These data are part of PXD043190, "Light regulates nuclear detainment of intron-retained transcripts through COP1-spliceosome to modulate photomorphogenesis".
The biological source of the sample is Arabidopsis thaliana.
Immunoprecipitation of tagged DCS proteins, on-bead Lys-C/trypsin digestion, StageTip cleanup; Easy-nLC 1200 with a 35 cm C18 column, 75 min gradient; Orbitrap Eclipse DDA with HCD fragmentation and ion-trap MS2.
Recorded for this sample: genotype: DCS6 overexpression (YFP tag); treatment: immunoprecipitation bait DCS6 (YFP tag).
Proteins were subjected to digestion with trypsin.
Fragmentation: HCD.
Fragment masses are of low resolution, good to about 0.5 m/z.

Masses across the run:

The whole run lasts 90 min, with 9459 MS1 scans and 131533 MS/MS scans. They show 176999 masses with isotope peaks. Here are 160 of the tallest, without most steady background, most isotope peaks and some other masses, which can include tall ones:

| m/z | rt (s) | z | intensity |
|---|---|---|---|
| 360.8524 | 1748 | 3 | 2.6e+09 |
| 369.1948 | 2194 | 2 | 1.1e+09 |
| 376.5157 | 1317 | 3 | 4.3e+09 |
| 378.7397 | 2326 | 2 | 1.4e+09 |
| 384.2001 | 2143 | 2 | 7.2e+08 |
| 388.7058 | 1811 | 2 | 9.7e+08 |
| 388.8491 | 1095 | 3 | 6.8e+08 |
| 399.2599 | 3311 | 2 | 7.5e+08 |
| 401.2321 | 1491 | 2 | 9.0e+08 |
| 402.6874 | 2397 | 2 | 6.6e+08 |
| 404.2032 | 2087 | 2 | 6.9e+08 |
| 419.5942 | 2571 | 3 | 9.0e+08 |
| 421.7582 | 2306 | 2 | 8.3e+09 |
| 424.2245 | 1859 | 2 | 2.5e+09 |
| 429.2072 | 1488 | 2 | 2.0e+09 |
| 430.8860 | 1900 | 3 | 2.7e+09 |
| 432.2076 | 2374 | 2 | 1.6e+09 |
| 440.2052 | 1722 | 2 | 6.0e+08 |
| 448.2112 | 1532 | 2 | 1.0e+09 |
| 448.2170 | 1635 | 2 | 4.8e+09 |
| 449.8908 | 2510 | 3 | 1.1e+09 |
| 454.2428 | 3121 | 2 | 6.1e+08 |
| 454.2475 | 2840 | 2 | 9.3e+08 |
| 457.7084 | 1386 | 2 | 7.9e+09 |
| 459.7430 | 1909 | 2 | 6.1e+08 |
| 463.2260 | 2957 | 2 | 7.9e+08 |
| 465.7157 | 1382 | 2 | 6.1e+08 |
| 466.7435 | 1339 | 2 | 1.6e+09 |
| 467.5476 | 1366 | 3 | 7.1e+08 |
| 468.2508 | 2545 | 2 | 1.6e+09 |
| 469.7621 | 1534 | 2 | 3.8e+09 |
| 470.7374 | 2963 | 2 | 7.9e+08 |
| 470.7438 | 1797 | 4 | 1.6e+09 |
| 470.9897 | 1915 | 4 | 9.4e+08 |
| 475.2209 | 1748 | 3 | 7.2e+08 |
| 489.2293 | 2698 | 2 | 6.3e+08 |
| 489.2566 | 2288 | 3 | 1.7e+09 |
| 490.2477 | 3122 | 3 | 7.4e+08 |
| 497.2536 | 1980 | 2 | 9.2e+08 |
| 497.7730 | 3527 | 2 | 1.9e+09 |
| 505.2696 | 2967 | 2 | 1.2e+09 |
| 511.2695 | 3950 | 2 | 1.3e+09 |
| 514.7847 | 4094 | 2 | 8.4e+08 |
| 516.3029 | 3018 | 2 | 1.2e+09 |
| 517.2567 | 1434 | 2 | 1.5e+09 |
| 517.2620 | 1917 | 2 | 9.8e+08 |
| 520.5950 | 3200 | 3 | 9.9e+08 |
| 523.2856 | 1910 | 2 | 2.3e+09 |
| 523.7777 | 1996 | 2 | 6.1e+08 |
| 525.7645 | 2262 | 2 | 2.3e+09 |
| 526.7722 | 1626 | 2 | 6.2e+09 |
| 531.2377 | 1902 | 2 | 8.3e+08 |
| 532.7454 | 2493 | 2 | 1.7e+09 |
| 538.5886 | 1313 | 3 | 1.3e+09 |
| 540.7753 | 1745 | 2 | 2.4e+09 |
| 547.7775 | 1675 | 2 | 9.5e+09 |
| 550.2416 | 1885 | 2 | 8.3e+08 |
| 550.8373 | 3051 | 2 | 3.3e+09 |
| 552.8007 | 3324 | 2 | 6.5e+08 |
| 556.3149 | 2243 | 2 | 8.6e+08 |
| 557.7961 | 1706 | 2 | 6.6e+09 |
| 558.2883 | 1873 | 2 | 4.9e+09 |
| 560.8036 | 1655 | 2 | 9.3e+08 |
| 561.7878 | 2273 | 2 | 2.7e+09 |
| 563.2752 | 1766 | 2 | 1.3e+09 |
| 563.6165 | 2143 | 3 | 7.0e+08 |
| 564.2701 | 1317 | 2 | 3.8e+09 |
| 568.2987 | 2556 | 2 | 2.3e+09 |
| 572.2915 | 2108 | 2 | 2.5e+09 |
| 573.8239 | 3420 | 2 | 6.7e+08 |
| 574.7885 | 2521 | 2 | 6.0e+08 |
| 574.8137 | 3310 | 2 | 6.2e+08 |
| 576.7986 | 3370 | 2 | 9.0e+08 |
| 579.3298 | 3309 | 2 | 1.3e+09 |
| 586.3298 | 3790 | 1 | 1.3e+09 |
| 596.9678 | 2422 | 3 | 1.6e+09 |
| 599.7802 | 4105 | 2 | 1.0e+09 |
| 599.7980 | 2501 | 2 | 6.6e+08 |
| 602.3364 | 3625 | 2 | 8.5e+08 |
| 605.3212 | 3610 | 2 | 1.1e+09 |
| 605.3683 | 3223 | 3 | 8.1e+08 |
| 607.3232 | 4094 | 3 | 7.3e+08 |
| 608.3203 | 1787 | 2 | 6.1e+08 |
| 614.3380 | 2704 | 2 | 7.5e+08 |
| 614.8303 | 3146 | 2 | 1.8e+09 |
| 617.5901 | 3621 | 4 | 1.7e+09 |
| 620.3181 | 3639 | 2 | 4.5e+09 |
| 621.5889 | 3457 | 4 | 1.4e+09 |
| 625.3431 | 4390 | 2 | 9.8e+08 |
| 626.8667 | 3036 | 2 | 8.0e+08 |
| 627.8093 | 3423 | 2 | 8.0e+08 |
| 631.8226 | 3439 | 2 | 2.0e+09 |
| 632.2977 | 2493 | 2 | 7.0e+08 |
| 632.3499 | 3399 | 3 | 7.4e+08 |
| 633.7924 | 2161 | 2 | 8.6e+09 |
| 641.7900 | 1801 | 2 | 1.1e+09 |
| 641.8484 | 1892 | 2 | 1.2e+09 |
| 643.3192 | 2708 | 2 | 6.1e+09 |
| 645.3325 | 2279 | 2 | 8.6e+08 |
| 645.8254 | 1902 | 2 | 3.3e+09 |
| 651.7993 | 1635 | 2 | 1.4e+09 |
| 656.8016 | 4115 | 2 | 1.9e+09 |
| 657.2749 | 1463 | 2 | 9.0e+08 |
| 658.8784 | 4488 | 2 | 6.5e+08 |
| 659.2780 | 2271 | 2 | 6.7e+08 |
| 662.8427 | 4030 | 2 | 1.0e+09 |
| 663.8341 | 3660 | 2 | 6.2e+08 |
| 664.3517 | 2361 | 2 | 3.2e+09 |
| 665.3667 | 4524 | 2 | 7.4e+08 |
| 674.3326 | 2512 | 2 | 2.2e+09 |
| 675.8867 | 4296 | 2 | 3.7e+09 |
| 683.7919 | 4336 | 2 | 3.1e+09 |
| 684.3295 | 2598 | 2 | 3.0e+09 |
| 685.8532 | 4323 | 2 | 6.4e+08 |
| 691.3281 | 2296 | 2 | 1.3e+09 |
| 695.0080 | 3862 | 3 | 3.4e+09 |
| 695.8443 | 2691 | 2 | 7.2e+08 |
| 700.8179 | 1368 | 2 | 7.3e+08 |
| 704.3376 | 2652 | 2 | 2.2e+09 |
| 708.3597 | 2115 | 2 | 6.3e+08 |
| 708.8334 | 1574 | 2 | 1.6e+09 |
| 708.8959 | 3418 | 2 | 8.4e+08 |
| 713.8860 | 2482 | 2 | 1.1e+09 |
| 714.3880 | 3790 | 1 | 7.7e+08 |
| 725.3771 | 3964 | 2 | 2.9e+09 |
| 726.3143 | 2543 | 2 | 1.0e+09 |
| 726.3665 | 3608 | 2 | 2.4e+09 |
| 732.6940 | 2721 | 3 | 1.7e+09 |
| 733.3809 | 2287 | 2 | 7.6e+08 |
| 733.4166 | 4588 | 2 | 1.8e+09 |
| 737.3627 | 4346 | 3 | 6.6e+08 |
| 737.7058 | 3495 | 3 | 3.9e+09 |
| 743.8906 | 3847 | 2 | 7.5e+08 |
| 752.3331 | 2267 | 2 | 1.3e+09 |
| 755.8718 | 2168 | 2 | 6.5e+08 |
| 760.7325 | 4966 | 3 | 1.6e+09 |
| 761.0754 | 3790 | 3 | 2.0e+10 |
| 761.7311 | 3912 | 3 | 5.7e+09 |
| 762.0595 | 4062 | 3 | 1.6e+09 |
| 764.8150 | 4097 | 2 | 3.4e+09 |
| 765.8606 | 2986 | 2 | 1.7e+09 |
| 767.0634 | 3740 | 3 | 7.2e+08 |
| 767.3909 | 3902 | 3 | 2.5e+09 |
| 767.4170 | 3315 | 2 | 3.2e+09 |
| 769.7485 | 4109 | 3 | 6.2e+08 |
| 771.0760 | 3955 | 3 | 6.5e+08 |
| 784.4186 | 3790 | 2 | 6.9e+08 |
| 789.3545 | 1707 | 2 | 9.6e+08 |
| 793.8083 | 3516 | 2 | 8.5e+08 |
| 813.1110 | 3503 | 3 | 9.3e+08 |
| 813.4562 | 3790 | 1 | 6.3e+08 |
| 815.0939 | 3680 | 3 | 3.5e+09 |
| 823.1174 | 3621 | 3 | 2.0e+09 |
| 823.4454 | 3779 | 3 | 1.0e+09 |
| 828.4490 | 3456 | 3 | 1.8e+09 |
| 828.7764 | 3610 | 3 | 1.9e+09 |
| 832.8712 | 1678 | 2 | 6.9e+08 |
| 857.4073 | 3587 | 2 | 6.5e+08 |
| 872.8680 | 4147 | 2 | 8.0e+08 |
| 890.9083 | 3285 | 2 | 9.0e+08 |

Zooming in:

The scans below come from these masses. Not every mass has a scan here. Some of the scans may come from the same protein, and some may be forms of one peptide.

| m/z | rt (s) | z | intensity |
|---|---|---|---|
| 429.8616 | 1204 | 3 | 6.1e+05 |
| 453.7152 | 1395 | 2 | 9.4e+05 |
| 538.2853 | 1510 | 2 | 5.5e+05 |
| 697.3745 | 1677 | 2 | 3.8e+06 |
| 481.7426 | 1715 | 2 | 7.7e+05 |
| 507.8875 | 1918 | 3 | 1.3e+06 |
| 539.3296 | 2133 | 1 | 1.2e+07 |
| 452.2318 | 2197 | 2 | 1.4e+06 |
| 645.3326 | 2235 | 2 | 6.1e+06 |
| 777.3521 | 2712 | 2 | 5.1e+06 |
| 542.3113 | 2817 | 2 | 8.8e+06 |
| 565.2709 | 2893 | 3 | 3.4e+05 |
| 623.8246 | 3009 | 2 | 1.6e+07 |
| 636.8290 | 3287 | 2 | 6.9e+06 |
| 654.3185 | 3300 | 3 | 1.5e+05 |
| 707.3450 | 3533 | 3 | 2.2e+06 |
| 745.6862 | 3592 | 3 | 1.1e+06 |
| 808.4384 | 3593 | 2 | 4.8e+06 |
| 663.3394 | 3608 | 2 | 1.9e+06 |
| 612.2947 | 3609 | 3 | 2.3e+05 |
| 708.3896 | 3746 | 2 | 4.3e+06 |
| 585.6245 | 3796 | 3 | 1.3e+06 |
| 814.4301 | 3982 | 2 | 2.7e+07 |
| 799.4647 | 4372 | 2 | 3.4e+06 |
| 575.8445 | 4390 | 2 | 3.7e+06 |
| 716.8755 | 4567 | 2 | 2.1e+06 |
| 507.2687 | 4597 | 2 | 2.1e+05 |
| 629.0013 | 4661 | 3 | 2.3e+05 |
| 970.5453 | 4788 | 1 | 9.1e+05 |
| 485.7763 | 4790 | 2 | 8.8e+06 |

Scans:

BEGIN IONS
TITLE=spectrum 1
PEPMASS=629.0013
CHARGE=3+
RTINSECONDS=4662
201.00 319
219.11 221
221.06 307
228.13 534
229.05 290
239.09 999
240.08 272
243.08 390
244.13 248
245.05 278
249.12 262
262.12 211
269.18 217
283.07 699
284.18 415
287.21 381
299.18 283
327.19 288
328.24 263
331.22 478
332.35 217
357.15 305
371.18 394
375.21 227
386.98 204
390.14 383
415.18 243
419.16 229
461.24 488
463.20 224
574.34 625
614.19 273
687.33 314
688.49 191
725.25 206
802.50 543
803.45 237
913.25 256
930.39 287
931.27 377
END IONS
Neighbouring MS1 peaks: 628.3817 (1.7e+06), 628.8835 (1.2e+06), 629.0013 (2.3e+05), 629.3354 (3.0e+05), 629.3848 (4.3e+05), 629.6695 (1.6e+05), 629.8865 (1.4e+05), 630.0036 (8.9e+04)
Assignment: NLALSDVELQDLIAGADK
Certainty: confident, 99%
Source protein: Thylakoid lumenal 19 kDa protein, chloroplastic (At3g63540, P82658)
Peak identities: b2 at 228.13 | y2-NH3 at 245.05 | y2 at 262.12 | b3 at 299.18 | y4 at 390.14 | y5 at 461.24 | y6 at 574.34 | b6 at 614.19 | y7 at 687.33 | y8 at 802.50 | y8 13C at 803.45 | y9 at 930.39

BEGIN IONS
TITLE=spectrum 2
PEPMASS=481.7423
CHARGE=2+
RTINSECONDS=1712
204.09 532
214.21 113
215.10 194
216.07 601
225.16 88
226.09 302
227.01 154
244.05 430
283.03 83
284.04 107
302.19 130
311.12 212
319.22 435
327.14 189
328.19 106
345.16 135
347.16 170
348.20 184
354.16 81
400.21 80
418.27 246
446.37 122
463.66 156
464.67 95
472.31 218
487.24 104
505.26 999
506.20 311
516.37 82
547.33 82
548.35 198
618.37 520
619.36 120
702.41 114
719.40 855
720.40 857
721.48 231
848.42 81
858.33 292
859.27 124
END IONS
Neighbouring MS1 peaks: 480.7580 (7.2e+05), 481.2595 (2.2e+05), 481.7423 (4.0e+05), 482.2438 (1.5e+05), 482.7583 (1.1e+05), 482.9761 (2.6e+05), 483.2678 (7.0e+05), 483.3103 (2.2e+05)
Assignment: NETISVDGK
Certainty: confident, 99%
Source protein: Glyceraldehyde-3-phosphate dehydrogenase GAPB, chloroplastic (GAPB, P25857)
Peak identities: y2 at 204.09 | a2 at 216.07 | b2-H2O at 226.09 | b2 at 244.05 | y3-NH3 at 302.19 | y3 at 319.22 | b3-H2O at 327.14 | b3 at 345.16 | y4-H2O at 400.21 | y4 at 418.27 | y5-H2O at 487.24 | y5 at 505.26 | y5 13C at 506.20 | y6 at 618.37 | y6 13C at 619.36 | y7-NH3 at 702.41 | y7 at 719.40 | y8 at 848.42

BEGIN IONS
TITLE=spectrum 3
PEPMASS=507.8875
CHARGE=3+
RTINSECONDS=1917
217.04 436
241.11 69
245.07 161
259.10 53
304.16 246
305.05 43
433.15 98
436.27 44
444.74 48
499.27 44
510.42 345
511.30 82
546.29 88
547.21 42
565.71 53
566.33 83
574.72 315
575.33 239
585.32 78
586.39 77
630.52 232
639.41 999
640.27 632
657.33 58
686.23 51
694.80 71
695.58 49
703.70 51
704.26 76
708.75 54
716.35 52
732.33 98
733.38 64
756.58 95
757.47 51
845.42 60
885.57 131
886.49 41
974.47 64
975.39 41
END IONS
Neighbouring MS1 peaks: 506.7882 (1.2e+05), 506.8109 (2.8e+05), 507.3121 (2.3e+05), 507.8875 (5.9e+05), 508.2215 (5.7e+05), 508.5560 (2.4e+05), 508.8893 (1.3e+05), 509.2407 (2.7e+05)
Assignment: DEEEMRGEIEER
Certainty: confident, 99%
Source protein: Histone-binding protein MSI1 (MSI1, O22467)
Peak identities: a2 at 217.04 | b2 at 245.07 | y2 at 304.16 | y3 at 433.15 | y7(2+) at 444.74 | y8(2+) at 510.42 | y4 at 546.29 | y4 13C at 547.21 | y9-H2O(2+) at 565.71 | y9(2+) at 574.72 | y10-H2O(2+) at 630.52 | y10(2+) at 639.41 | y5-H2O at 657.33 | y11-H2O(2+) at 694.80 | y6 at 732.33

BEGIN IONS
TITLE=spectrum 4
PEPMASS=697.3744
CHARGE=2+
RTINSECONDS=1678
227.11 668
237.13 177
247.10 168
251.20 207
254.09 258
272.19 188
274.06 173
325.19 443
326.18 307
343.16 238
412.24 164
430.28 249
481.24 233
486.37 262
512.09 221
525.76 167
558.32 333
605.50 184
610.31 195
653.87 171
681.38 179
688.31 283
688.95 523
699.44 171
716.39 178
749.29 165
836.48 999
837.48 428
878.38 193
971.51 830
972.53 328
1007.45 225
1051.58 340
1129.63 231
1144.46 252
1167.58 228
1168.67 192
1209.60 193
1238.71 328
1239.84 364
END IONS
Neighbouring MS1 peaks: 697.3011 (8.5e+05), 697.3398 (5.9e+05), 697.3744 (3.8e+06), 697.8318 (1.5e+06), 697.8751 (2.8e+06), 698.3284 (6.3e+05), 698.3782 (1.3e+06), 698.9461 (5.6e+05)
Assignment: SPSASKPVQSVVAH
Certainty: confident, 99%
Source protein: Histone-binding protein MSI1 (MSI1, O22467)
Peak identities: y2 at 227.11 | b3-H2O at 254.09 | b3 at 272.19 | b4-H2O at 325.19 | b4 at 343.16 | b5-H2O at 412.24 | b5 at 430.28 | b6 at 558.32 | y12(2+) at 605.50 | y13(2+) at 653.87 | precursor-H2O(2+) at 688.31 | y8 at 836.48 | y8 13C at 837.48 | y10 at 1051.58 | b12 at 1167.58 | b12 13C at 1168.67 | y12 at 1209.60 | b13 at 1238.71

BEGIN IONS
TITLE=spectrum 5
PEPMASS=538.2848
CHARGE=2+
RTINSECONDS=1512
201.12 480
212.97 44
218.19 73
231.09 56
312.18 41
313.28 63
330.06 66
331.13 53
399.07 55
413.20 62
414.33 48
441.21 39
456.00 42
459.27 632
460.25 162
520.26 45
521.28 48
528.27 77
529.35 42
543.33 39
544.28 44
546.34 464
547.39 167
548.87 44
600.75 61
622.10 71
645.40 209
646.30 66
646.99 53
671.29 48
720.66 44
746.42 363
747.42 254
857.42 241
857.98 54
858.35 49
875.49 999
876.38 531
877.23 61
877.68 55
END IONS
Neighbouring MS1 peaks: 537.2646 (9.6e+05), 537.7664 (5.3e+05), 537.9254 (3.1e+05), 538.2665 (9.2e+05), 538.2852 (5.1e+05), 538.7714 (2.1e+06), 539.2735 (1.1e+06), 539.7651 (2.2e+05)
Assignment: TVETVSPGSAK
Certainty: confident, 99%
Source protein: F18B13.11 protein (F19K16.1, Q9S7T4)
Peak identities: b2 at 201.12 | y2 at 218.19 | b3-H2O at 312.18 | b3 at 330.06 | b4-H2O at 413.20 | y5-H2O at 441.21 | y5 at 459.27 | y5 13C at 460.25 | y6-H2O at 528.27 | y6 at 546.34 | y6 13C at 547.39 | y7 at 645.40 | y7 13C at 646.30 | y8 at 746.42 | y9-H2O at 857.42 | y9 at 875.49 | y9 13C at 876.38

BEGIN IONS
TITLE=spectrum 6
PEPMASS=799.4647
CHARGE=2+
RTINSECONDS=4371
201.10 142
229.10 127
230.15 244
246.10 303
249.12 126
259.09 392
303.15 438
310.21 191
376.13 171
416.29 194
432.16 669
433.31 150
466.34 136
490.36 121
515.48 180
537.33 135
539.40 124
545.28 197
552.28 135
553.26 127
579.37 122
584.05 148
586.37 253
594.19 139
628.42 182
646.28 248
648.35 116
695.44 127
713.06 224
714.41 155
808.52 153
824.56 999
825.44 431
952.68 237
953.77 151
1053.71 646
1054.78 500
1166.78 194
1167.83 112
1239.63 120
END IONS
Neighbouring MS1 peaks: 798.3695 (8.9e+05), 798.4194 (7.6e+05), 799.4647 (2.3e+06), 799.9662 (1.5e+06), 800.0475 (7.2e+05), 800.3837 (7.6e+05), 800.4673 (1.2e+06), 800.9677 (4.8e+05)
Assignment: (+42.01)-MEEITKPVLVGIVK
Certainty: confident, 99%
Source protein: hypothetical protein (AT9943_LOCUS623, A0A7G2DRZ1)
Peak identities: y2-NH3 at 229.10 | y2 at 246.10 | b2 at 303.15 | y4 at 416.29 | b3 at 432.16 | b3 13C at 433.31 | y5 at 515.48 | b4 at 545.28 | y11(2+) at 584.05 | y6 at 628.42 | b5 at 646.28 | y12(2+) at 648.35 | y13(2+) at 713.06 | y8 at 824.56 | y8 13C at 825.44 | y9 at 952.68 | y9 13C at 953.77 | y10 at 1053.71 | y10 13C at 1054.78 | y11 at 1166.78 | y11 13C at 1167.83 | b11 at 1239.63

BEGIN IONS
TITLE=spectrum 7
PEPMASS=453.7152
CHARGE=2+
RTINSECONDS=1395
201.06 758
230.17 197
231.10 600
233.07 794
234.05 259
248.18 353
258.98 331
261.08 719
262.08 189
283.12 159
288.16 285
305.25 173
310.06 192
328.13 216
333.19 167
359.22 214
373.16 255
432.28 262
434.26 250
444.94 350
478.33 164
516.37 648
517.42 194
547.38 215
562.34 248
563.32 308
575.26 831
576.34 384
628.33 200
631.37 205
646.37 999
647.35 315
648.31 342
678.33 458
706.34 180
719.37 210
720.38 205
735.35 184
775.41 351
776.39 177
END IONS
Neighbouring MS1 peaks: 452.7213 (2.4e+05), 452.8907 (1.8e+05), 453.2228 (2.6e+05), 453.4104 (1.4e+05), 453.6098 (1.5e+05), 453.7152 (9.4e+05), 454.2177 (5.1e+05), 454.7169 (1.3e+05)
Assignment: unidentified

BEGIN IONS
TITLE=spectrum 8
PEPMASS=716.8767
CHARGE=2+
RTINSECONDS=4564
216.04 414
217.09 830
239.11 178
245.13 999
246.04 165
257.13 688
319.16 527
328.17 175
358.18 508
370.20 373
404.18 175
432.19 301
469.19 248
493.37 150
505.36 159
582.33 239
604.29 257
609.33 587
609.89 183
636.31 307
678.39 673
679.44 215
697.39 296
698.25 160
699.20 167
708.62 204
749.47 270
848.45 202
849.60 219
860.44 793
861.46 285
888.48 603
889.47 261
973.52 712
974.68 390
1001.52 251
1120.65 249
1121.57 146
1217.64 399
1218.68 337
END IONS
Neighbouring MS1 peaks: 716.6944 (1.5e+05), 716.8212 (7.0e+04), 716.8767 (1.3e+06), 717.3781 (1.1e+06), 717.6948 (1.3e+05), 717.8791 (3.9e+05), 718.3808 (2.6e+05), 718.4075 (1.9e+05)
Assignment: NTPFLYDLVITH
Certainty: confident, 99%
Source protein: Histone-binding protein MSI1 (MSI1, O22467)
Peak identities: b2 at 216.04 | y2-H2O at 239.11 | y2 at 257.13 | y3 at 370.20 | a4 at 432.19 | y4 at 469.19 | y5 at 582.33 | y10(2+) at 609.33 | y6 at 697.39 | y6 13C at 698.25 | precursor-NH3(2+) at 708.62 | y7 at 860.44 | y7 13C at 861.46 | y8 at 973.52 | y8 13C at 974.68 | y9 at 1120.65 | y9 13C at 1121.57 | y10 at 1217.64 | y10 13C at 1218.68

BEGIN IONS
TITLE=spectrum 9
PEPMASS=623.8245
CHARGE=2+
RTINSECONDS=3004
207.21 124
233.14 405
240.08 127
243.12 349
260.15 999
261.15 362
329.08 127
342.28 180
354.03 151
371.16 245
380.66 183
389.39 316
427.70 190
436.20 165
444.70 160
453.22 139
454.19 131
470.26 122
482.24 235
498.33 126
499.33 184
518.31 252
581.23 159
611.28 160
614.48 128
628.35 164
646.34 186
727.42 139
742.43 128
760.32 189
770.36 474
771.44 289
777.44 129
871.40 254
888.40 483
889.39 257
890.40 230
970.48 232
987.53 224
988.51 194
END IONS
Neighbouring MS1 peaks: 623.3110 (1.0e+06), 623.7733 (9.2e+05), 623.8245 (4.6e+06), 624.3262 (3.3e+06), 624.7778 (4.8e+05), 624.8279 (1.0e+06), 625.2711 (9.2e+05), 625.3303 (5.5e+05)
Assignment: no reliable match

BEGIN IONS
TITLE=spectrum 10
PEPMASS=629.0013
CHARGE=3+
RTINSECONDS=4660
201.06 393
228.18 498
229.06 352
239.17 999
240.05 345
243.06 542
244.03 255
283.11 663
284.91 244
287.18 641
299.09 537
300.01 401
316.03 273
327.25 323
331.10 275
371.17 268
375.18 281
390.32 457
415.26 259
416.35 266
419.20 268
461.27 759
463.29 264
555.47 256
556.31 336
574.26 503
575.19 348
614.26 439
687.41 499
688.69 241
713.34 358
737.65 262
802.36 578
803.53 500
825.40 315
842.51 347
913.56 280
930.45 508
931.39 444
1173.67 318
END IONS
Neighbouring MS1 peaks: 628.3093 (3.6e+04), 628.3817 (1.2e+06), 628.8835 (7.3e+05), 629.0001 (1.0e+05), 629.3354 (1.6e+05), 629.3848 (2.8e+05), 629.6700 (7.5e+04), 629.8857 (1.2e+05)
Same precursor as scan 1 and at about the same time. Shared peaks include scan 1's b3, b6, y4, y5, y6, y7, y8 and y9.
Assignment: NLALSDVELQDLIAGADK
Certainty: confident, 99%
Source protein: Thylakoid lumenal 19 kDa protein, chloroplastic (At3g63540, P82658)
Peak identities: b2 at 228.18 | b3 at 299.09 | y3-NH3 at 316.03 | y4 at 390.32 | y5 at 461.27 | y6 at 574.26 | b6 at 614.26 | y7 at 687.41 | b7 at 713.34 | y14(2+) at 737.65 | y8 at 802.36 | b8-NH3 at 825.40 | b8 at 842.51 | y9 at 930.45

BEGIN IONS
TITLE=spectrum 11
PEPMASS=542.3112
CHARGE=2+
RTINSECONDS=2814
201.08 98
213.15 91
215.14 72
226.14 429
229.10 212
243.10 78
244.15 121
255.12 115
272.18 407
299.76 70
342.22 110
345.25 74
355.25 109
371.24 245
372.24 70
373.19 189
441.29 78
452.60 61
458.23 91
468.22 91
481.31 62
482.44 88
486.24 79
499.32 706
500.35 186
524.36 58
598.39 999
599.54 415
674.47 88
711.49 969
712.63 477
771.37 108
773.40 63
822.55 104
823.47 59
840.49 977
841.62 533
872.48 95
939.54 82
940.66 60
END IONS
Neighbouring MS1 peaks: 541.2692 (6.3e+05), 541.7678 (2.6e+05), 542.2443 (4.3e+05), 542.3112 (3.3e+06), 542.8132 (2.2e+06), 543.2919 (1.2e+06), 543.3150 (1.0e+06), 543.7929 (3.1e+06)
Assignment: GSVELVQVPR
Certainty: confident, 99%
Source protein: Splicing factor, CC1-like protein (At2g16940, F4ILE1)
Peak identities: b3-H2O at 226.14 | b3 at 244.15 | y2-NH3 at 255.12 | y2 at 272.18 | y5(2+) at 299.76 | a4 at 345.25 | b4-H2O at 355.25 | y3 at 371.24 | y3 13C at 372.24 | b4 at 373.19 | a5 at 458.23 | b5-H2O at 468.22 | y4-H2O at 481.31 | b5 at 486.24 | y4 at 499.32 | y4 13C at 500.35 | y5 at 598.39 | y5 13C at 599.54 | y6 at 711.49 | y6 13C at 712.63 | y7-H2O at 822.55 | y7 at 840.49 | y7 13C at 841.62 | y8 at 939.54 | y8 13C at 940.66

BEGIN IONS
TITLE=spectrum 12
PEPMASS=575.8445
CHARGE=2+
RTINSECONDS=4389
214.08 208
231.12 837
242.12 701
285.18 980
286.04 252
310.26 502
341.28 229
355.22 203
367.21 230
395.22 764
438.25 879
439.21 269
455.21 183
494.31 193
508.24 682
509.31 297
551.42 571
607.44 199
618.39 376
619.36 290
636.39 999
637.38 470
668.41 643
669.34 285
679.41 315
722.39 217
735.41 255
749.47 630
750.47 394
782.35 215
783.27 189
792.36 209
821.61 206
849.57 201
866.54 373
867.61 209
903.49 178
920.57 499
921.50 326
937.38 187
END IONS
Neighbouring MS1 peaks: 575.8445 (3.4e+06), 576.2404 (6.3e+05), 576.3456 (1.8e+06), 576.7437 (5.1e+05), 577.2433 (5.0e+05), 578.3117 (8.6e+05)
Assignment: GQVPTPVLQIV
Certainty: confident, 99%
Source protein: L-arabinokinase (ARA1, O23461)
Peak identities: y2 at 231.12 | b3 at 285.18 | y3-H2O at 341.28 | y4-NH3 or a5 at 455.21 | y6 at 668.41 | y6 13C at 669.34 | b7 at 679.41 | b8 at 792.36 | y8-NH3 at 849.57 | y8 at 866.54 | y8 13C at 867.61 | b9-NH3 at 903.49 | b9 at 920.57 | b9 13C at 921.50

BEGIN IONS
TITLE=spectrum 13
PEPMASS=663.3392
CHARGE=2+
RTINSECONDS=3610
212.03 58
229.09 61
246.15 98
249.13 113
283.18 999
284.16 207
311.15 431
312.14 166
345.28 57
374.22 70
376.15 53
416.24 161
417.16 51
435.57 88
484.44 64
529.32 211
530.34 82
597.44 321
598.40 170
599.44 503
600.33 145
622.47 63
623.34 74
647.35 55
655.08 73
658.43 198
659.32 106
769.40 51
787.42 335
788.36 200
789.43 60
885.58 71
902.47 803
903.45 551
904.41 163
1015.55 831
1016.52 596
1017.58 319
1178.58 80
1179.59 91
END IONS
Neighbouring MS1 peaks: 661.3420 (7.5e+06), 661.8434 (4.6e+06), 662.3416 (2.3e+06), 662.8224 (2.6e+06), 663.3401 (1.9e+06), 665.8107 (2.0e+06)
Assignment: FYIDEEIAVAR
Certainty: confident, 99%
Source protein: hypothetical protein (AT9943_LOCUS1560, A0A7G2DXL7)
Peak identities: y2-NH3 at 229.09 | y2 at 246.15 | a2 at 283.18 | b2 at 311.15 | y3 at 345.28 | y4 at 416.24 | y4 13C at 417.16 | y5 at 529.32 | y5 13C at 530.34 | y6 at 658.43 | y6 13C at 659.32 | y7 at 787.42 | y7 13C at 788.36 | y8-NH3 at 885.58 | y8 at 902.47 | y8 13C at 903.45 | y9 at 1015.55 | y9 13C at 1016.52 | y10 at 1178.58

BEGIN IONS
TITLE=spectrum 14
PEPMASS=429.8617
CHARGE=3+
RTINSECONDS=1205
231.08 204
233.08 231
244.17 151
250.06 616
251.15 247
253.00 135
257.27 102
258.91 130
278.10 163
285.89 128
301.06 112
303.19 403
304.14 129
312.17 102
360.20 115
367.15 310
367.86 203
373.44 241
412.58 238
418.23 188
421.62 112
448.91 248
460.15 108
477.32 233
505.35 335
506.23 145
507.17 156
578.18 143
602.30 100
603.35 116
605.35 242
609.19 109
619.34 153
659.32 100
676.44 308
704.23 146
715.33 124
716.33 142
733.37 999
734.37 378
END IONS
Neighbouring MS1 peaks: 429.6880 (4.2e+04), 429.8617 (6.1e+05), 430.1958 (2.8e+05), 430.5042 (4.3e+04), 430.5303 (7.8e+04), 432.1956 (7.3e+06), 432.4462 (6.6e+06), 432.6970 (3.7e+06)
Assignment: NYGGYGGNSDRK
Certainty: confident, 99%
Source protein: Thylakoid lumenal 19 kDa protein, chloroplastic (At3g63540, P82658)
Peak identities: a2 at 250.06 | b2 at 278.10 | y2 at 303.19 | y7(2+) at 367.15 | y3 at 418.23 | y8(2+) at 448.91 | y9(2+) at 477.32 | y4 at 505.35 | y4 13C at 506.23 | y5-NH3 at 602.30 | y5 at 619.34 | y6-NH3 at 659.32 | y6 at 676.44 | y7 at 733.37 | y7 13C at 734.37

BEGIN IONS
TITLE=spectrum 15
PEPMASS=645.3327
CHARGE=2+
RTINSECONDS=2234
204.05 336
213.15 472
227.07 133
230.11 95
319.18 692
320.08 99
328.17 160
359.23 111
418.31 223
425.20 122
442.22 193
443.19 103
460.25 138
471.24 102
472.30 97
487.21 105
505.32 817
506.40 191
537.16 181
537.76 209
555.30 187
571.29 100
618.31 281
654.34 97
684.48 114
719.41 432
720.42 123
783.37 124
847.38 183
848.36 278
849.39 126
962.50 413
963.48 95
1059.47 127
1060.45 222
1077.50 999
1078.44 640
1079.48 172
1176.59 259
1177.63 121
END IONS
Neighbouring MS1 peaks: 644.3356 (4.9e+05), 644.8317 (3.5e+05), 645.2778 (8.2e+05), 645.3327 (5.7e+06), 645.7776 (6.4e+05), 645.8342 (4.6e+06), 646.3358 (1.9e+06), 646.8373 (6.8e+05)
Compared with scan 2, the neutral mass is about 327.18 Da heavier. The peaks in common include that scan's y2, y3, y4, y5, y6, y7 and y8. Shifted by that mass: that scan's b2 to 571.29 (b5 here).
Assignment: IVDNETISVDGK
Certainty: confident, 99%
Source protein: Glyceraldehyde-3-phosphate dehydrogenase GAPB, chloroplastic (GAPB, P25857)
Peak identities: y2 at 204.05 | b2 at 213.15 | y3 at 319.18 | b3 at 328.17 | y4 at 418.31 | b4-NH3 at 425.20 | b4 at 442.22 | y5-H2O at 487.21 | y5 at 505.32 | y5 13C at 506.40 | b5 at 571.29 | y6 at 618.31 | b6-H2O at 654.34 | y7 at 719.41 | y7 13C at 720.42 | y8 at 848.36 | y8 13C at 849.39 | y9 at 962.50 | y9 13C at 963.48 | y10-H2O at 1059.47 | y10-NH3 at 1060.45 | y10 at 1077.50 | y10 13C at 1078.44 | y11 at 1176.59 | y11 13C at 1177.63

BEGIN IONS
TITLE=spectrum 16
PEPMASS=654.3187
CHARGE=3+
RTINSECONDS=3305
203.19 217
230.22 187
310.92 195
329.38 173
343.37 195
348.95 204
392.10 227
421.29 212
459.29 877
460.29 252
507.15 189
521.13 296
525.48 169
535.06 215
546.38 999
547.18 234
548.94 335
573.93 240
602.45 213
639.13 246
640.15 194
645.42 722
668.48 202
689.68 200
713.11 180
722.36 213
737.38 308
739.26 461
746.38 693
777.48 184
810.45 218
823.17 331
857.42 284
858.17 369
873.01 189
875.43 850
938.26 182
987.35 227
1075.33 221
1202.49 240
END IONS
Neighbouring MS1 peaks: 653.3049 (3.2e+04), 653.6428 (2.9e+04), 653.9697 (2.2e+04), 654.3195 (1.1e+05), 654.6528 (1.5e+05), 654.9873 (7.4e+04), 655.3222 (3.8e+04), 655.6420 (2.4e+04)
Against scan 5, this peptide measures about 885.38 Da heavier. The peaks in common include scan 5's y5, y6, y7, y8 and y9.
Assignment: SDVWNHFTVETVSPGSAK
Certainty: confident, 99%
Source protein: F18B13.11 protein (F19K16.1, Q9S7T4)
Peak identities: b2 at 203.19 | y5(2+) at 230.22 | y5 at 459.29 | y5 13C at 460.29 | y6 at 546.38 | y6 13C at 547.18 | b5 at 602.45 | y7 at 645.42 | b6-NH3 at 722.36 | y14(2+) at 737.38 | b6 at 739.26 | y8 at 746.38 | y9-H2O at 857.42 | y9 at 875.43 | b8 at 987.35 | y11 at 1075.33

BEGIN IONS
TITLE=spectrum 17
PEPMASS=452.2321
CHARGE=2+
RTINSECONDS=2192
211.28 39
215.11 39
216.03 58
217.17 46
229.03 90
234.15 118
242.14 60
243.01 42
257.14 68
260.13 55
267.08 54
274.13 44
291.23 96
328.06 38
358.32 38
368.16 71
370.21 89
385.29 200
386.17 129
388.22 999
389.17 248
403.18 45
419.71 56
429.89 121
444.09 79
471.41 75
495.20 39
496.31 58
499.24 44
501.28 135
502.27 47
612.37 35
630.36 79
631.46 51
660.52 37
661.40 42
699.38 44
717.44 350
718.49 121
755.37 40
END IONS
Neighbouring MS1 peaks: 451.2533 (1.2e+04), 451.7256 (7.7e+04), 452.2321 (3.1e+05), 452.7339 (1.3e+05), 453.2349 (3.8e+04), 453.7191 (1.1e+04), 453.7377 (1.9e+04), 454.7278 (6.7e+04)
Assignment: WSEIPGSK
Certainty: confident, 99%
Source protein: hypothetical protein (AT9943_LOCUS8960, A0A7G2EF38)
Peak identities: y2 at 234.15 | y3 at 291.23 | y4-H2O at 370.21 | b3-H2O at 385.29 | y4 at 388.22 | y4 13C at 389.17 | b3 at 403.18 | y5 at 501.28 | y5 13C at 502.27 | y6-H2O at 612.37 | y6 at 630.36 | y7-H2O at 699.38 | y7 at 717.44 | y7 13C at 718.49

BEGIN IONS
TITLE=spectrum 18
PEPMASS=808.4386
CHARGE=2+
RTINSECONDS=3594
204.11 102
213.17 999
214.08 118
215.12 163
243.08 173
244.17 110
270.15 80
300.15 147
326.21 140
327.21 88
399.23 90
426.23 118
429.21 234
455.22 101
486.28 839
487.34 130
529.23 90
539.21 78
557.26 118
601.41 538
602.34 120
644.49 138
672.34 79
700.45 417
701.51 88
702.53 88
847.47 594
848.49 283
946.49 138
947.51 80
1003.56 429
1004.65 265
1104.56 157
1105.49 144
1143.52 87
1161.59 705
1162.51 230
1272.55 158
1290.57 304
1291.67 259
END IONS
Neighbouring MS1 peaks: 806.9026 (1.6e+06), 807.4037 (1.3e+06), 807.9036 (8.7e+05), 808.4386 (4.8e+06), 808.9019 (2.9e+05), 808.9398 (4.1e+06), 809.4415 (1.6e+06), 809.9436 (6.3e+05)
Assignment: IVIEGTGVFVDGPGAGK
Certainty: confident, 99%
Source protein: Glyceraldehyde-3-phosphate dehydrogenase GAPB, chloroplastic (GAPB, P25857)
Peak identities: y2 at 204.11 | b2 at 213.17 | b3 at 326.21 | y5 at 429.21 | b4 at 455.22 | y6 at 486.28 | y6 13C at 487.34 | y7 at 601.41 | y7 13C at 602.34 | y8 at 700.45 | y8 13C at 701.51 | y9 at 847.47 | y9 13C at 848.49 | y10 at 946.49 | y10 13C at 947.51 | y11 at 1003.56 | y11 13C at 1004.65 | y12 at 1104.56 | y13-H2O at 1143.52 | y13 at 1161.59 | y13 13C at 1162.51 | y14-H2O at 1272.55 | y14 at 1290.57 | y14 13C at 1291.67

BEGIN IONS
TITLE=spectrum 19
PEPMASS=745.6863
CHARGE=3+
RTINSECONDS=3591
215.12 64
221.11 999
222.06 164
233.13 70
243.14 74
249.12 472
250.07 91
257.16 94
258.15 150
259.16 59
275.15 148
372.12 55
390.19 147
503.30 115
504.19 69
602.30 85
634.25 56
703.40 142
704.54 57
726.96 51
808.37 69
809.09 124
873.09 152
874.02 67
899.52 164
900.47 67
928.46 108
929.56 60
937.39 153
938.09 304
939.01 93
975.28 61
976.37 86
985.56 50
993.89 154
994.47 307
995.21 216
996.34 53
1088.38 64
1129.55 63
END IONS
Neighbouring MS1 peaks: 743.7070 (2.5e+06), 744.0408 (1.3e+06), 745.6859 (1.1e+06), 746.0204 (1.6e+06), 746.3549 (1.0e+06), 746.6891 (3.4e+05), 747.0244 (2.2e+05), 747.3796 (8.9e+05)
Assignment: TFIEEYADHDDPVTVIDQK
Certainty: confident, 99%
Source protein: L-arabinokinase (ARA1, O23461)
Peak identities: a2 at 221.11 | b2 at 249.12 | y2-H2O at 257.16 | y2-NH3 at 258.15 | y2 at 275.15 | y3-H2O at 372.12 | y3 at 390.19 | y4 at 503.30 | y5 or b5-H2O at 602.30 | y6 at 703.40 | y6 13C at 704.54 | y13(2+) at 726.96 | y15(2+) at 873.09 | y8 at 899.52 | y8 13C at 900.47 | y16-H2O(2+) at 928.46 | y16(2+) at 937.39 | y17(2+) at 993.89 | b9-H2O at 1088.38 | y10 at 1129.55

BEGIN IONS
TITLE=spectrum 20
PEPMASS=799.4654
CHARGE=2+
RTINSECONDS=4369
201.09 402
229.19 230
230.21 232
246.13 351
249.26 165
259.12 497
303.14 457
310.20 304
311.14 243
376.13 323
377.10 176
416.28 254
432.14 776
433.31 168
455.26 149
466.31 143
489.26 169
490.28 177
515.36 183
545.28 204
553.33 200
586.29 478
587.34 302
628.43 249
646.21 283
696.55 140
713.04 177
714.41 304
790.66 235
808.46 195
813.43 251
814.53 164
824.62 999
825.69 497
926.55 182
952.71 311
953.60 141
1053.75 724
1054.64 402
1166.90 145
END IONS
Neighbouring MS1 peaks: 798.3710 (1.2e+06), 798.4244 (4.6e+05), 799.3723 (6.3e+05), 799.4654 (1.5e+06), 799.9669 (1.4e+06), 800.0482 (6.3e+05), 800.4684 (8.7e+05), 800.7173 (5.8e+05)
Same precursor as scan 6 and at about the same time. The peaks in common include scan 6's y4, y5, y6, y8, y9, y10, y11 and y13(2+).
Assignment: (+42.01)-MEEITKPVLVGIVK
Certainty: confident, 99%
Source protein: hypothetical protein (AT9943_LOCUS623, A0A7G2DRZ1)
Peak identities: y2-NH3 at 229.19 | y2 at 246.13 | b2 at 303.14 | y4 at 416.28 | b3 at 432.14 | b3 13C at 433.31 | y5 at 515.36 | b4 at 545.28 | y6 at 628.43 | b5 at 646.21 | y13(2+) at 713.04 | precursor-H2O(2+) at 790.66 | y8 at 824.62 | y8 13C at 825.69 | y9 at 952.71 | y9 13C at 953.60 | y10 at 1053.75 | y10 13C at 1054.64 | y11 at 1166.90

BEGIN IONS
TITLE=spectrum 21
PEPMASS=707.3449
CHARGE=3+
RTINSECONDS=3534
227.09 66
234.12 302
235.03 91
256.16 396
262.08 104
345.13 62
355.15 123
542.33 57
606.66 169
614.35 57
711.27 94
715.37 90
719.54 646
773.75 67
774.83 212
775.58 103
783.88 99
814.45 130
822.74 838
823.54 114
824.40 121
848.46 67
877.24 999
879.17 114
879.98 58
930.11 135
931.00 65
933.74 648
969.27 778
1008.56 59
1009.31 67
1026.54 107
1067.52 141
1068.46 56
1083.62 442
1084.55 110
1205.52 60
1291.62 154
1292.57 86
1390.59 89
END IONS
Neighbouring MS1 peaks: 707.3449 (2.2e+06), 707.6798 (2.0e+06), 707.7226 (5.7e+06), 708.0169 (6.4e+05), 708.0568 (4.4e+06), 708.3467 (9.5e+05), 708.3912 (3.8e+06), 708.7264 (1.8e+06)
Assignment: NFTNPGVVSHNEILEMYR
Certainty: confident, 99%
Source protein: Trifunctional UDP-glucose 4,6-dehydratase/UDP-4-keto-6-deoxy-D-glucose 3,5-epimerase/UDP-4-keto-L-rhamnose-reductase RHM1 (RHM1, Q9SYM5) (or a close relative)
Peak identities: a2 at 234.12 | b2 at 262.08 | b3-H2O at 345.13 | y5 at 711.27 | y13(2+) at 773.75 | y14(2+) at 822.74 | y6 at 824.40 | y15(2+) at 879.17 | y16(2+) at 930.11 | y8 at 1067.52 | y8 13C at 1068.46 | y10 at 1291.62 | y10 13C at 1292.57 | y11 at 1390.59

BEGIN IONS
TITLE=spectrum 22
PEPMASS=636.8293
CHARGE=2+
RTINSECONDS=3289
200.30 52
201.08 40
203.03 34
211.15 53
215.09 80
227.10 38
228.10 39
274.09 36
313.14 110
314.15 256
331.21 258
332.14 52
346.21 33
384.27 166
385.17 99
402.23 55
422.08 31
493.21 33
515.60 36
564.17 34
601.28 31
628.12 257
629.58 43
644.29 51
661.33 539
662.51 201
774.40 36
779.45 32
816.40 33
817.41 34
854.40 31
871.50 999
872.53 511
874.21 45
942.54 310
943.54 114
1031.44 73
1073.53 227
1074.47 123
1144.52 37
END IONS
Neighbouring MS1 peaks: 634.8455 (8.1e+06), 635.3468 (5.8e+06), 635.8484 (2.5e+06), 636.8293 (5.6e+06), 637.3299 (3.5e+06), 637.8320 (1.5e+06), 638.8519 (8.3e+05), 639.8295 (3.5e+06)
Assignment: QAMAPIPAFGGGR
Certainty: confident, 99%
Source protein: Small ribosomal subunit protein eS17z (RPS17A, P49205)
Peak identities: y2-NH3 at 215.09 | b3-H2O at 313.14 | b3-NH3 at 314.15 | b3 or y7(2+) at 331.21 | y4 at 346.21 | b4-H2O at 384.27 | b4 at 402.23 | y5 at 493.21 | precursor-H2O(2+) at 628.12 | y7-NH3 at 644.29 | y7 at 661.33 | y7 13C at 662.51 | y8 at 774.40 | y9-NH3 at 854.40 | y9 at 871.50 | y9 13C at 872.53 | y10 at 942.54 | y10 13C at 943.54 | y11 at 1073.53 | y11 13C at 1074.47 | y12 at 1144.52

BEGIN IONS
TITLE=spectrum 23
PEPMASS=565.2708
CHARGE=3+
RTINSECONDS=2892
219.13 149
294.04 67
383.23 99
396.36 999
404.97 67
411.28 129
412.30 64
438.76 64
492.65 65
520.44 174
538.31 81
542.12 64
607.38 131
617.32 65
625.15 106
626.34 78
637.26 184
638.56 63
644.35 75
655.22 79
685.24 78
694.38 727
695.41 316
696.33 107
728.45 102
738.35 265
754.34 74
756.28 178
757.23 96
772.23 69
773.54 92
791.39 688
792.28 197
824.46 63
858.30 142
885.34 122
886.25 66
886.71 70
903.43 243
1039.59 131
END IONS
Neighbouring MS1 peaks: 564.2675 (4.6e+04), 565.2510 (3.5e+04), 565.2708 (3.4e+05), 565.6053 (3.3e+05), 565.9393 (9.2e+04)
Assignment: MSGEHLTFPGGGTQFK
Certainty: confident, 99%
Source protein: Probable methyltransferase PMT25 (At2g34300, Q0WT31)
Peak identities: b2 at 219.13 | y2 at 294.04 | y8(2+) at 396.36 | y10(2+) or b10-H2O(2+) at 520.44 | b5 at 542.12 | y6 or b6-H2O at 637.26 | b6 at 655.22 | y7 at 694.38 | y7 13C at 695.41 | y14(2+) or b7-H2O at 738.35 | b7 at 756.28 | b7 13C at 757.23 | y8 at 791.39 | y8 13C at 792.28 | b8-H2O at 885.34 | b8-H2O 13C at 886.25 | b8 at 903.43 | y10 at 1039.59

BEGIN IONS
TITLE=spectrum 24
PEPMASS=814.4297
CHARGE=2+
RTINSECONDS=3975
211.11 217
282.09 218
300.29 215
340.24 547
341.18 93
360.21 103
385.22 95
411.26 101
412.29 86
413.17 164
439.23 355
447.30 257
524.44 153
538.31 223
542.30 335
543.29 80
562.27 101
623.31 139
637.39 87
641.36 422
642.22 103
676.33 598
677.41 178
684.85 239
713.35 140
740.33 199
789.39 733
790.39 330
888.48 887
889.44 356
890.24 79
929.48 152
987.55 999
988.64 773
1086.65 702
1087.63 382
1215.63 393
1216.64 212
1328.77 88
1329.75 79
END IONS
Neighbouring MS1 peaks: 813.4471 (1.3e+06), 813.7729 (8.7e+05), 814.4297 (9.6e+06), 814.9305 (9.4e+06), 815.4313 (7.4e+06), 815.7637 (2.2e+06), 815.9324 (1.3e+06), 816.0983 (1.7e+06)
Assignment: DSPLEVVVLNDSGGVK
Certainty: confident, 99%
Source protein: Glyceraldehyde-3-phosphate dehydrogenase GAPB, chloroplastic (GAPB, P25857)
Peak identities: b3-H2O at 282.09 | b3 at 300.29 | y4 at 360.21 | a4 at 385.22 | b4 at 413.17 | y5 at 447.30 | b5 at 542.30 | b5 13C at 543.29 | y6 at 562.27 | b6-H2O at 623.31 | b6 at 641.36 | b6 13C at 642.22 | y7 at 676.33 | y7 13C at 677.41 | y14(2+) at 713.35 | b7 at 740.33 | y8 at 789.39 | y8 13C at 790.39 | y9 at 888.48 | y9 13C at 889.44 | y10 at 987.55 | y10 13C at 988.64 | y11 at 1086.65 | y11 13C at 1087.63 | y12 at 1215.63 | y12 13C at 1216.64 | y13 at 1328.77 | y13 13C at 1329.75

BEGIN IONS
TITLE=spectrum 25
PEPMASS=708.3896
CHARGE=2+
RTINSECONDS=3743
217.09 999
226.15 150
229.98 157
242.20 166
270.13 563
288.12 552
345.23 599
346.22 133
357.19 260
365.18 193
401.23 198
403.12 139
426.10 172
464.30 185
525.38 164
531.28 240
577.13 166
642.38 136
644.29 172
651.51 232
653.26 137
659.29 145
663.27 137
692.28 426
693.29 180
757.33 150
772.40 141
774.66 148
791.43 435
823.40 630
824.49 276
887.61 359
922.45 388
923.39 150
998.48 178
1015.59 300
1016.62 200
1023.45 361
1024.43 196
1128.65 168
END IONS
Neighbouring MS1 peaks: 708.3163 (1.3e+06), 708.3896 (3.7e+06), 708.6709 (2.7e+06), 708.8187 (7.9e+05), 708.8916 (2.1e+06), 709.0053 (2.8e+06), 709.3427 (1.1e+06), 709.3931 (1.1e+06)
Assignment: SSLLQDIQSVKPT
Certainty: confident, 99%
Source protein: Trifunctional UDP-glucose 4,6-dehydratase/UDP-4-keto-6-deoxy-D-glucose 3,5-epimerase/UDP-4-keto-L-rhamnose-reductase RHM1 (RHM1, Q9SYM5)
Peak identities: y2 at 217.09 | b3-H2O at 270.13 | b3 at 288.12 | y3 at 345.23 | b4 at 401.23 | y5 at 531.28 | y6-NH3 at 642.38 | b6 at 644.29 | y6 at 659.29 | b7 at 757.33 | y7 at 772.40 | y8 at 887.61 | y9-NH3 at 998.48 | y9 at 1015.59 | y9 13C at 1016.62 | y10 at 1128.65

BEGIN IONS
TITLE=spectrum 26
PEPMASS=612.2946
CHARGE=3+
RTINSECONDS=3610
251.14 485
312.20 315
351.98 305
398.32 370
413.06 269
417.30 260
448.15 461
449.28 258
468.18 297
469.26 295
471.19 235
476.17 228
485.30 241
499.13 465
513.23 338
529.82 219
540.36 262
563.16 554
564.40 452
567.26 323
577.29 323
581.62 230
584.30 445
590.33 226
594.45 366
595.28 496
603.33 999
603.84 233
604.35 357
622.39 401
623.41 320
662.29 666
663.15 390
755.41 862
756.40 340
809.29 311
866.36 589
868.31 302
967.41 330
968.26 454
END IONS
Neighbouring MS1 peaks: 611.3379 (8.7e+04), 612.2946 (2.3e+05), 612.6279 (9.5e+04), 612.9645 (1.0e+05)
Assignment: LHFADNGLTGFVDGTDR
Certainty: confident, 99%
Source protein: Protein FAR1-RELATED SEQUENCE 6 (FRS6, Q9SSQ4)
Peak identities: b2 at 251.14 | b3 at 398.32 | y4 at 448.15 | b9(2+) at 485.30 | y5 at 563.16 | b5 at 584.30 | y6 at 662.29 | b7 at 755.41 | b7 13C at 756.40 | y7 at 809.29 | y8 at 866.36 | b8 at 868.31 | y9 at 967.41

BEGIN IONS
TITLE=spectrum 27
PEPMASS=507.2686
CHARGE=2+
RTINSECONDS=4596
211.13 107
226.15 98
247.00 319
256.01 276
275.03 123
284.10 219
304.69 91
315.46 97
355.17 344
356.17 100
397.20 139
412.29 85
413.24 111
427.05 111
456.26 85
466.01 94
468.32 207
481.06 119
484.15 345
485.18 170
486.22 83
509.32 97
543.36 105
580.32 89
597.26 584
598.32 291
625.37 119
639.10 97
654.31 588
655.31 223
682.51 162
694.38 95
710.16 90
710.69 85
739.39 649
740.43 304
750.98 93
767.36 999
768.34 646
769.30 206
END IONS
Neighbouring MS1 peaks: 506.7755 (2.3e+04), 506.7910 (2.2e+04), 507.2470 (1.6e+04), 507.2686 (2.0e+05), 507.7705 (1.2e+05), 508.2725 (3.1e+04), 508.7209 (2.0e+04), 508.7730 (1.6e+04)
Assignment: LPWAELGID
Certainty: confident, 98%
Source protein: Glyceraldehyde-3-phosphate dehydrogenase GAPB, chloroplastic (GAPB, P25857)
Peak identities: b2 at 211.13 | y2 at 247.00 | b3 at 397.20 | b4 at 468.32 | b5 at 597.26 | b5 13C at 598.32 | b7 at 767.36 | b7 13C at 768.34

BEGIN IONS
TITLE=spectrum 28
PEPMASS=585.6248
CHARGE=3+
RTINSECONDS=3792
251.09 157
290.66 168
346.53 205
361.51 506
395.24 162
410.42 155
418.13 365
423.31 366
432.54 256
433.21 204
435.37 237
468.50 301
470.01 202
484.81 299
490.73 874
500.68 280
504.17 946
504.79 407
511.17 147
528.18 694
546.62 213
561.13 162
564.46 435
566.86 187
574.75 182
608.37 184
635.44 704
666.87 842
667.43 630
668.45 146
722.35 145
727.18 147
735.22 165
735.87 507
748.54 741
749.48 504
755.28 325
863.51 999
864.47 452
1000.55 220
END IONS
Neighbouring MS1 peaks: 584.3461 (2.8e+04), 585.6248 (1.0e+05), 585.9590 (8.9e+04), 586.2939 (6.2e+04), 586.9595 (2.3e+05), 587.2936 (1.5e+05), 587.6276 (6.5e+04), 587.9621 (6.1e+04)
Assignment: GDIHGQFHDLAELFR
Certainty: confident, 99%
Source protein: Serine/threonine-protein phosphatase PP2A-3 catalytic subunit (PP2A3, Q07100) (or a close relative)
Peak identities: a4 at 395.24 | b4 at 423.31 | y7(2+) at 432.54 | y3 at 435.37 | y12(3+) at 490.73 | y8(2+) at 500.68 | b9(2+) at 504.17 | b10(2+) at 561.13 | y4 at 564.46 | y14(3+) at 566.86 | y9(2+) at 574.75 | b6 at 608.37 | y5 at 635.44 | y11(2+) at 666.87 | y6 at 748.54 | y7 at 863.51 | y7 13C at 864.47 | y8 at 1000.55

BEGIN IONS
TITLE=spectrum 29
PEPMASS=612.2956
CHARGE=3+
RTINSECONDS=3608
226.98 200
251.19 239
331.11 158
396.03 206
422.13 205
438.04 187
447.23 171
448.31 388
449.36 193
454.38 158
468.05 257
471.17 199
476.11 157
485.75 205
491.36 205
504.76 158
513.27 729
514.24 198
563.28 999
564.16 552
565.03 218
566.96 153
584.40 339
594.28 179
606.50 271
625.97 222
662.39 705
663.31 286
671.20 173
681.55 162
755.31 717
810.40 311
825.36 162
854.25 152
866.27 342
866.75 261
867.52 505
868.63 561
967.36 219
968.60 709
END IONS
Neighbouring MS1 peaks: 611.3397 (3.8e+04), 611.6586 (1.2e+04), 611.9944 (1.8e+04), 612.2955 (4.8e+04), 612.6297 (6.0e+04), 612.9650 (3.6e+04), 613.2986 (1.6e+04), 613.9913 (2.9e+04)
Same precursor as scan 26 and at about the same time. Shared peaks include scan 26's b5, b7, b8, y4, y5, y6, y8 and y9.
Assignment: LHFADNGLTGFVDGTDR
Certainty: confident, 99%
Source protein: Protein FAR1-RELATED SEQUENCE 6 (FRS6, Q9SSQ4)
Peak identities: b2 at 251.19 | y4 at 448.31 | b10-H2O(2+) at 504.76 | y5 at 563.28 | b5 at 584.40 | precursor-H2O(3+) at 606.50 | y6 at 662.39 | y6 13C at 663.31 | b7 at 755.31 | y8 at 866.27 | b8 at 868.63 | y9 at 967.36

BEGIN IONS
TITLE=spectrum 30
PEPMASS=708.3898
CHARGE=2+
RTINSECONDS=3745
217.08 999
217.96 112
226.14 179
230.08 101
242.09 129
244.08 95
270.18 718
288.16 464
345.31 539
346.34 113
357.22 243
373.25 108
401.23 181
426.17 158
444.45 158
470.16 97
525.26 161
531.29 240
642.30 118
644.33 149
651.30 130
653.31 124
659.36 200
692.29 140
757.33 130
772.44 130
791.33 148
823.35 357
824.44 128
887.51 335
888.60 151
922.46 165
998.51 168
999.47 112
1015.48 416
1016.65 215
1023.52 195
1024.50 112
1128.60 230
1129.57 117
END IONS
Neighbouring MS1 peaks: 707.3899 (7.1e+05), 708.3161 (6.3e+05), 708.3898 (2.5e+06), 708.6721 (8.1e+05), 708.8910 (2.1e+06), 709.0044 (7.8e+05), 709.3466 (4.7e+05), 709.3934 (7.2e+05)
Same precursor as scan 25 and at about the same time. Recurring here: scan 25's y2, y3, y5, y6, y7, y8, y9 and y10.
Assignment: SSLLQDIQSVKPT
Certainty: confident, 99%
Source protein: Trifunctional UDP-glucose 4,6-dehydratase/UDP-4-keto-6-deoxy-D-glucose 3,5-epimerase/UDP-4-keto-L-rhamnose-reductase RHM1 (RHM1, Q9SYM5)
Peak identities: y2 at 217.08 | b3-H2O at 270.18 | b3 at 288.16 | y3 at 345.31 | a4 at 373.25 | b4 at 401.23 | y4-H2O at 426.17 | y8(2+) or y4 at 444.45 | y5 at 531.29 | y6-NH3 at 642.30 | b6 at 644.33 | y6 at 659.36 | b7 at 757.33 | y7 at 772.44 | y8 at 887.51 | y8 13C at 888.60 | y9-NH3 at 998.51 | y9-NH3 13C at 999.47 | y9 at 1015.48 | y9 13C at 1016.65 | y10 at 1128.60 | y10 13C at 1129.57

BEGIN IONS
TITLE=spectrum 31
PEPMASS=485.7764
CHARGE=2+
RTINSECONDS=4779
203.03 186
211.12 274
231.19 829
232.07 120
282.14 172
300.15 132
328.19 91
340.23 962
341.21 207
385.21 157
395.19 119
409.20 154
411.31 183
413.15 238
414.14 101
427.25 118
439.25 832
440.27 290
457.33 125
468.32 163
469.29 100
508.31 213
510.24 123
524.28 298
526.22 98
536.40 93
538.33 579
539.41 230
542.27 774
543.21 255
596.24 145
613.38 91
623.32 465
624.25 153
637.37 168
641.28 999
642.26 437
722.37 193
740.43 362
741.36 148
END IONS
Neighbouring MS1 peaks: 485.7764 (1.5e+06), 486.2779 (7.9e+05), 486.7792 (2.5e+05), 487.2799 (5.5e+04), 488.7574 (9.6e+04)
Compared with scan 24, this peptide measures about 657.31 Da lighter. Recurring here: scan 24's b3, b4, b5, b6 and b7. Shifted by that mass: scan 24's y9 to 231.19 (y2 here).
Assignment: DSPLEVVVL
Certainty: confident, 99%
Source protein: Glyceraldehyde-3-phosphate dehydrogenase GAPB, chloroplastic (GAPB, P25857)
Peak identities: b2 at 203.03 | y2 at 231.19 | b3-H2O at 282.14 | b3 at 300.15 | a4 at 385.21 | b4-H2O at 395.19 | b4 at 413.15 | b5-H2O at 524.28 | b5 at 542.27 | b5 13C at 543.21 | b6-H2O at 623.32 | b6-H2O 13C at 624.25 | b6 at 641.28 | b6 13C at 642.26 | b7-H2O at 722.37 | b7 at 740.43 | b7 13C at 741.36

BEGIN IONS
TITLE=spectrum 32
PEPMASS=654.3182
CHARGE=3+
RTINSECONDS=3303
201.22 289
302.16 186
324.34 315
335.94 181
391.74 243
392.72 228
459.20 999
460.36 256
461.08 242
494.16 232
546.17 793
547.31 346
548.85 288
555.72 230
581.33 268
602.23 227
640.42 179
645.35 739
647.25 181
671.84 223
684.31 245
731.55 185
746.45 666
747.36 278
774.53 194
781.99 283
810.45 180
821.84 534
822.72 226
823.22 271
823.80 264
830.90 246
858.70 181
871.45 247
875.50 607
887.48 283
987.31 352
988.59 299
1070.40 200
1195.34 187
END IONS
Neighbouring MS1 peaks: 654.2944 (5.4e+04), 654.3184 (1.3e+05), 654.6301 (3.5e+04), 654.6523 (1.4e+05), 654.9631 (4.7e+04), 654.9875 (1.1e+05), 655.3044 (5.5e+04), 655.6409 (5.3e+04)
Same precursor as scan 16 and at about the same time. Shared peaks include scan 16's b5, b8, y5, y6, y7, y8 and y9.
Assignment: SDVWNHFTVETVSPGSAK
Certainty: fairly confident, 90%
Source protein: F18B13.11 protein (F19K16.1, Q9S7T4)
Peak identities: b3 at 302.16 | y5 at 459.20 | y5 13C at 460.36 | b8(2+) at 494.16 | y6 at 546.17 | y6 13C at 547.31 | b5 at 602.23 | y7 at 645.35 | y8 at 746.45 | y8 13C at 747.36 | y15(2+) at 830.90 | y9 at 875.50 | b8 at 987.31

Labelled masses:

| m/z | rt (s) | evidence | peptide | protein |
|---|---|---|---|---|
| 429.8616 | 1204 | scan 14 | NYGGYGGNSDRK | At3g63540 |
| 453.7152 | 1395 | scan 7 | no label | - |
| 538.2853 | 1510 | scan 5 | TVETVSPGSAK | F19K16.1 |
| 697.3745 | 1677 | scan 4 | SPSASKPVQSVVAH | MSI1 |
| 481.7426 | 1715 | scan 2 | NETISVDGK | GAPB |
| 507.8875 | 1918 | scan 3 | DEEEMRGEIEER | MSI1 |
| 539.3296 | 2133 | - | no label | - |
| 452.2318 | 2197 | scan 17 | WSEIPGSK | hypothetical protein (A0A7G2EF38) |
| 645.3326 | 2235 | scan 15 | IVDNETISVDGK | GAPB |
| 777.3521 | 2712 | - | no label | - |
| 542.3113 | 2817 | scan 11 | GSVELVQVPR | Splicing factor, CC1-like protein (F4ILE1) |
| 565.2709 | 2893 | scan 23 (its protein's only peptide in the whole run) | MSGEHLTFPGGGTQFK | At2g34300 (rests on one peptide) |
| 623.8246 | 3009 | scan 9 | no label | - |
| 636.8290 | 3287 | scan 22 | QAMAPIPAFGGGR | RPS17A |
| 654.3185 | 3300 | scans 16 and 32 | SDVWNHFTVETVSPGSAK | F19K16.1 |
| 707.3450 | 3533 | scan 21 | NFTNPGVVSHNEILEMYR | RHM1 (or a close relative) |
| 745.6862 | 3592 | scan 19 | TFIEEYADHDDPVTVIDQK | ARA1 |
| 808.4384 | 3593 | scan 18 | IVIEGTGVFVDGPGAGK | GAPB |
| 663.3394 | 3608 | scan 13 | FYIDEEIAVAR | hypothetical protein (A0A7G2DXL7) |
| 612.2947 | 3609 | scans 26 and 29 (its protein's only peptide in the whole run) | LHFADNGLTGFVDGTDR | FRS6 (rests on one peptide) |
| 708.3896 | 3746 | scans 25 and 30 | SSLLQDIQSVKPT | RHM1 |
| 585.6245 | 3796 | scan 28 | GDIHGQFHDLAELFR | PP2A3 (or a close relative) |
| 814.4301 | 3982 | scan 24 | DSPLEVVVLNDSGGVK | GAPB |
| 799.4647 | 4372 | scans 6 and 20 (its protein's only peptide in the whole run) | (+42.01)-MEEITKPVLVGIVK | hypothetical protein (A0A7G2DRZ1) (rests on one peptide) |
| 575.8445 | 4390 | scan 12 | GQVPTPVLQIV | ARA1 |
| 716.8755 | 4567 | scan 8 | NTPFLYDLVITH | MSI1 |
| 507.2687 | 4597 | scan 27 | LPWAELGID | GAPB |
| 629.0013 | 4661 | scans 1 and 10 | NLALSDVELQDLIAGADK | At3g63540 |
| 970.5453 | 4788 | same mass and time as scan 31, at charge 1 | DSPLEVVVL | GAPB |
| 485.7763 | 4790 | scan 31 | DSPLEVVVL | GAPB |

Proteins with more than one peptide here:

- Scans 1, 10 and 14: 2 peptides of Thylakoid lumenal 19 kDa protein, chloroplastic (At3g63540, P82658). These scans cover residues 70-81 and 143-160 of its 229 residues.
- Scans 2, 15, 18, 24, 27 and 31: 6 peptides of Glyceraldehyde-3-phosphate dehydrogenase GAPB, chloroplastic (GAPB, P25857). These scans cover residues 105-120, 141-152 and 165-190 of its 447 residues.
- Scans 3, 4 and 8: 3 peptides of Histone-binding protein MSI1 (MSI1, O22467). These scans cover residues 4-15, 27-38 and 259-272 of its 424 residues.
- Scans 5, 16 and 32: 2 peptides of F18B13.11 protein (F19K16.1, Q9S7T4). These scans cover residues 45-62 of its 1076 residues.
- Scans 12 and 19: 2 peptides of L-arabinokinase (ARA1, O23461). These scans cover residues 607-617 and 873-891 of its 1039 residues.
- Scans 21, 25 and 30: 2 peptides of Trifunctional UDP-glucose 4,6-dehydratase/UDP-4-keto-6-deoxy-D-glucose 3,5-epimerase/UDP-4-keto-L-rhamnose-reductase RHM1 (RHM1, Q9SYM5). These scans cover residues 422-434 and 592-609 of its 669 residues. 1 of the peptides could also come from a close relative.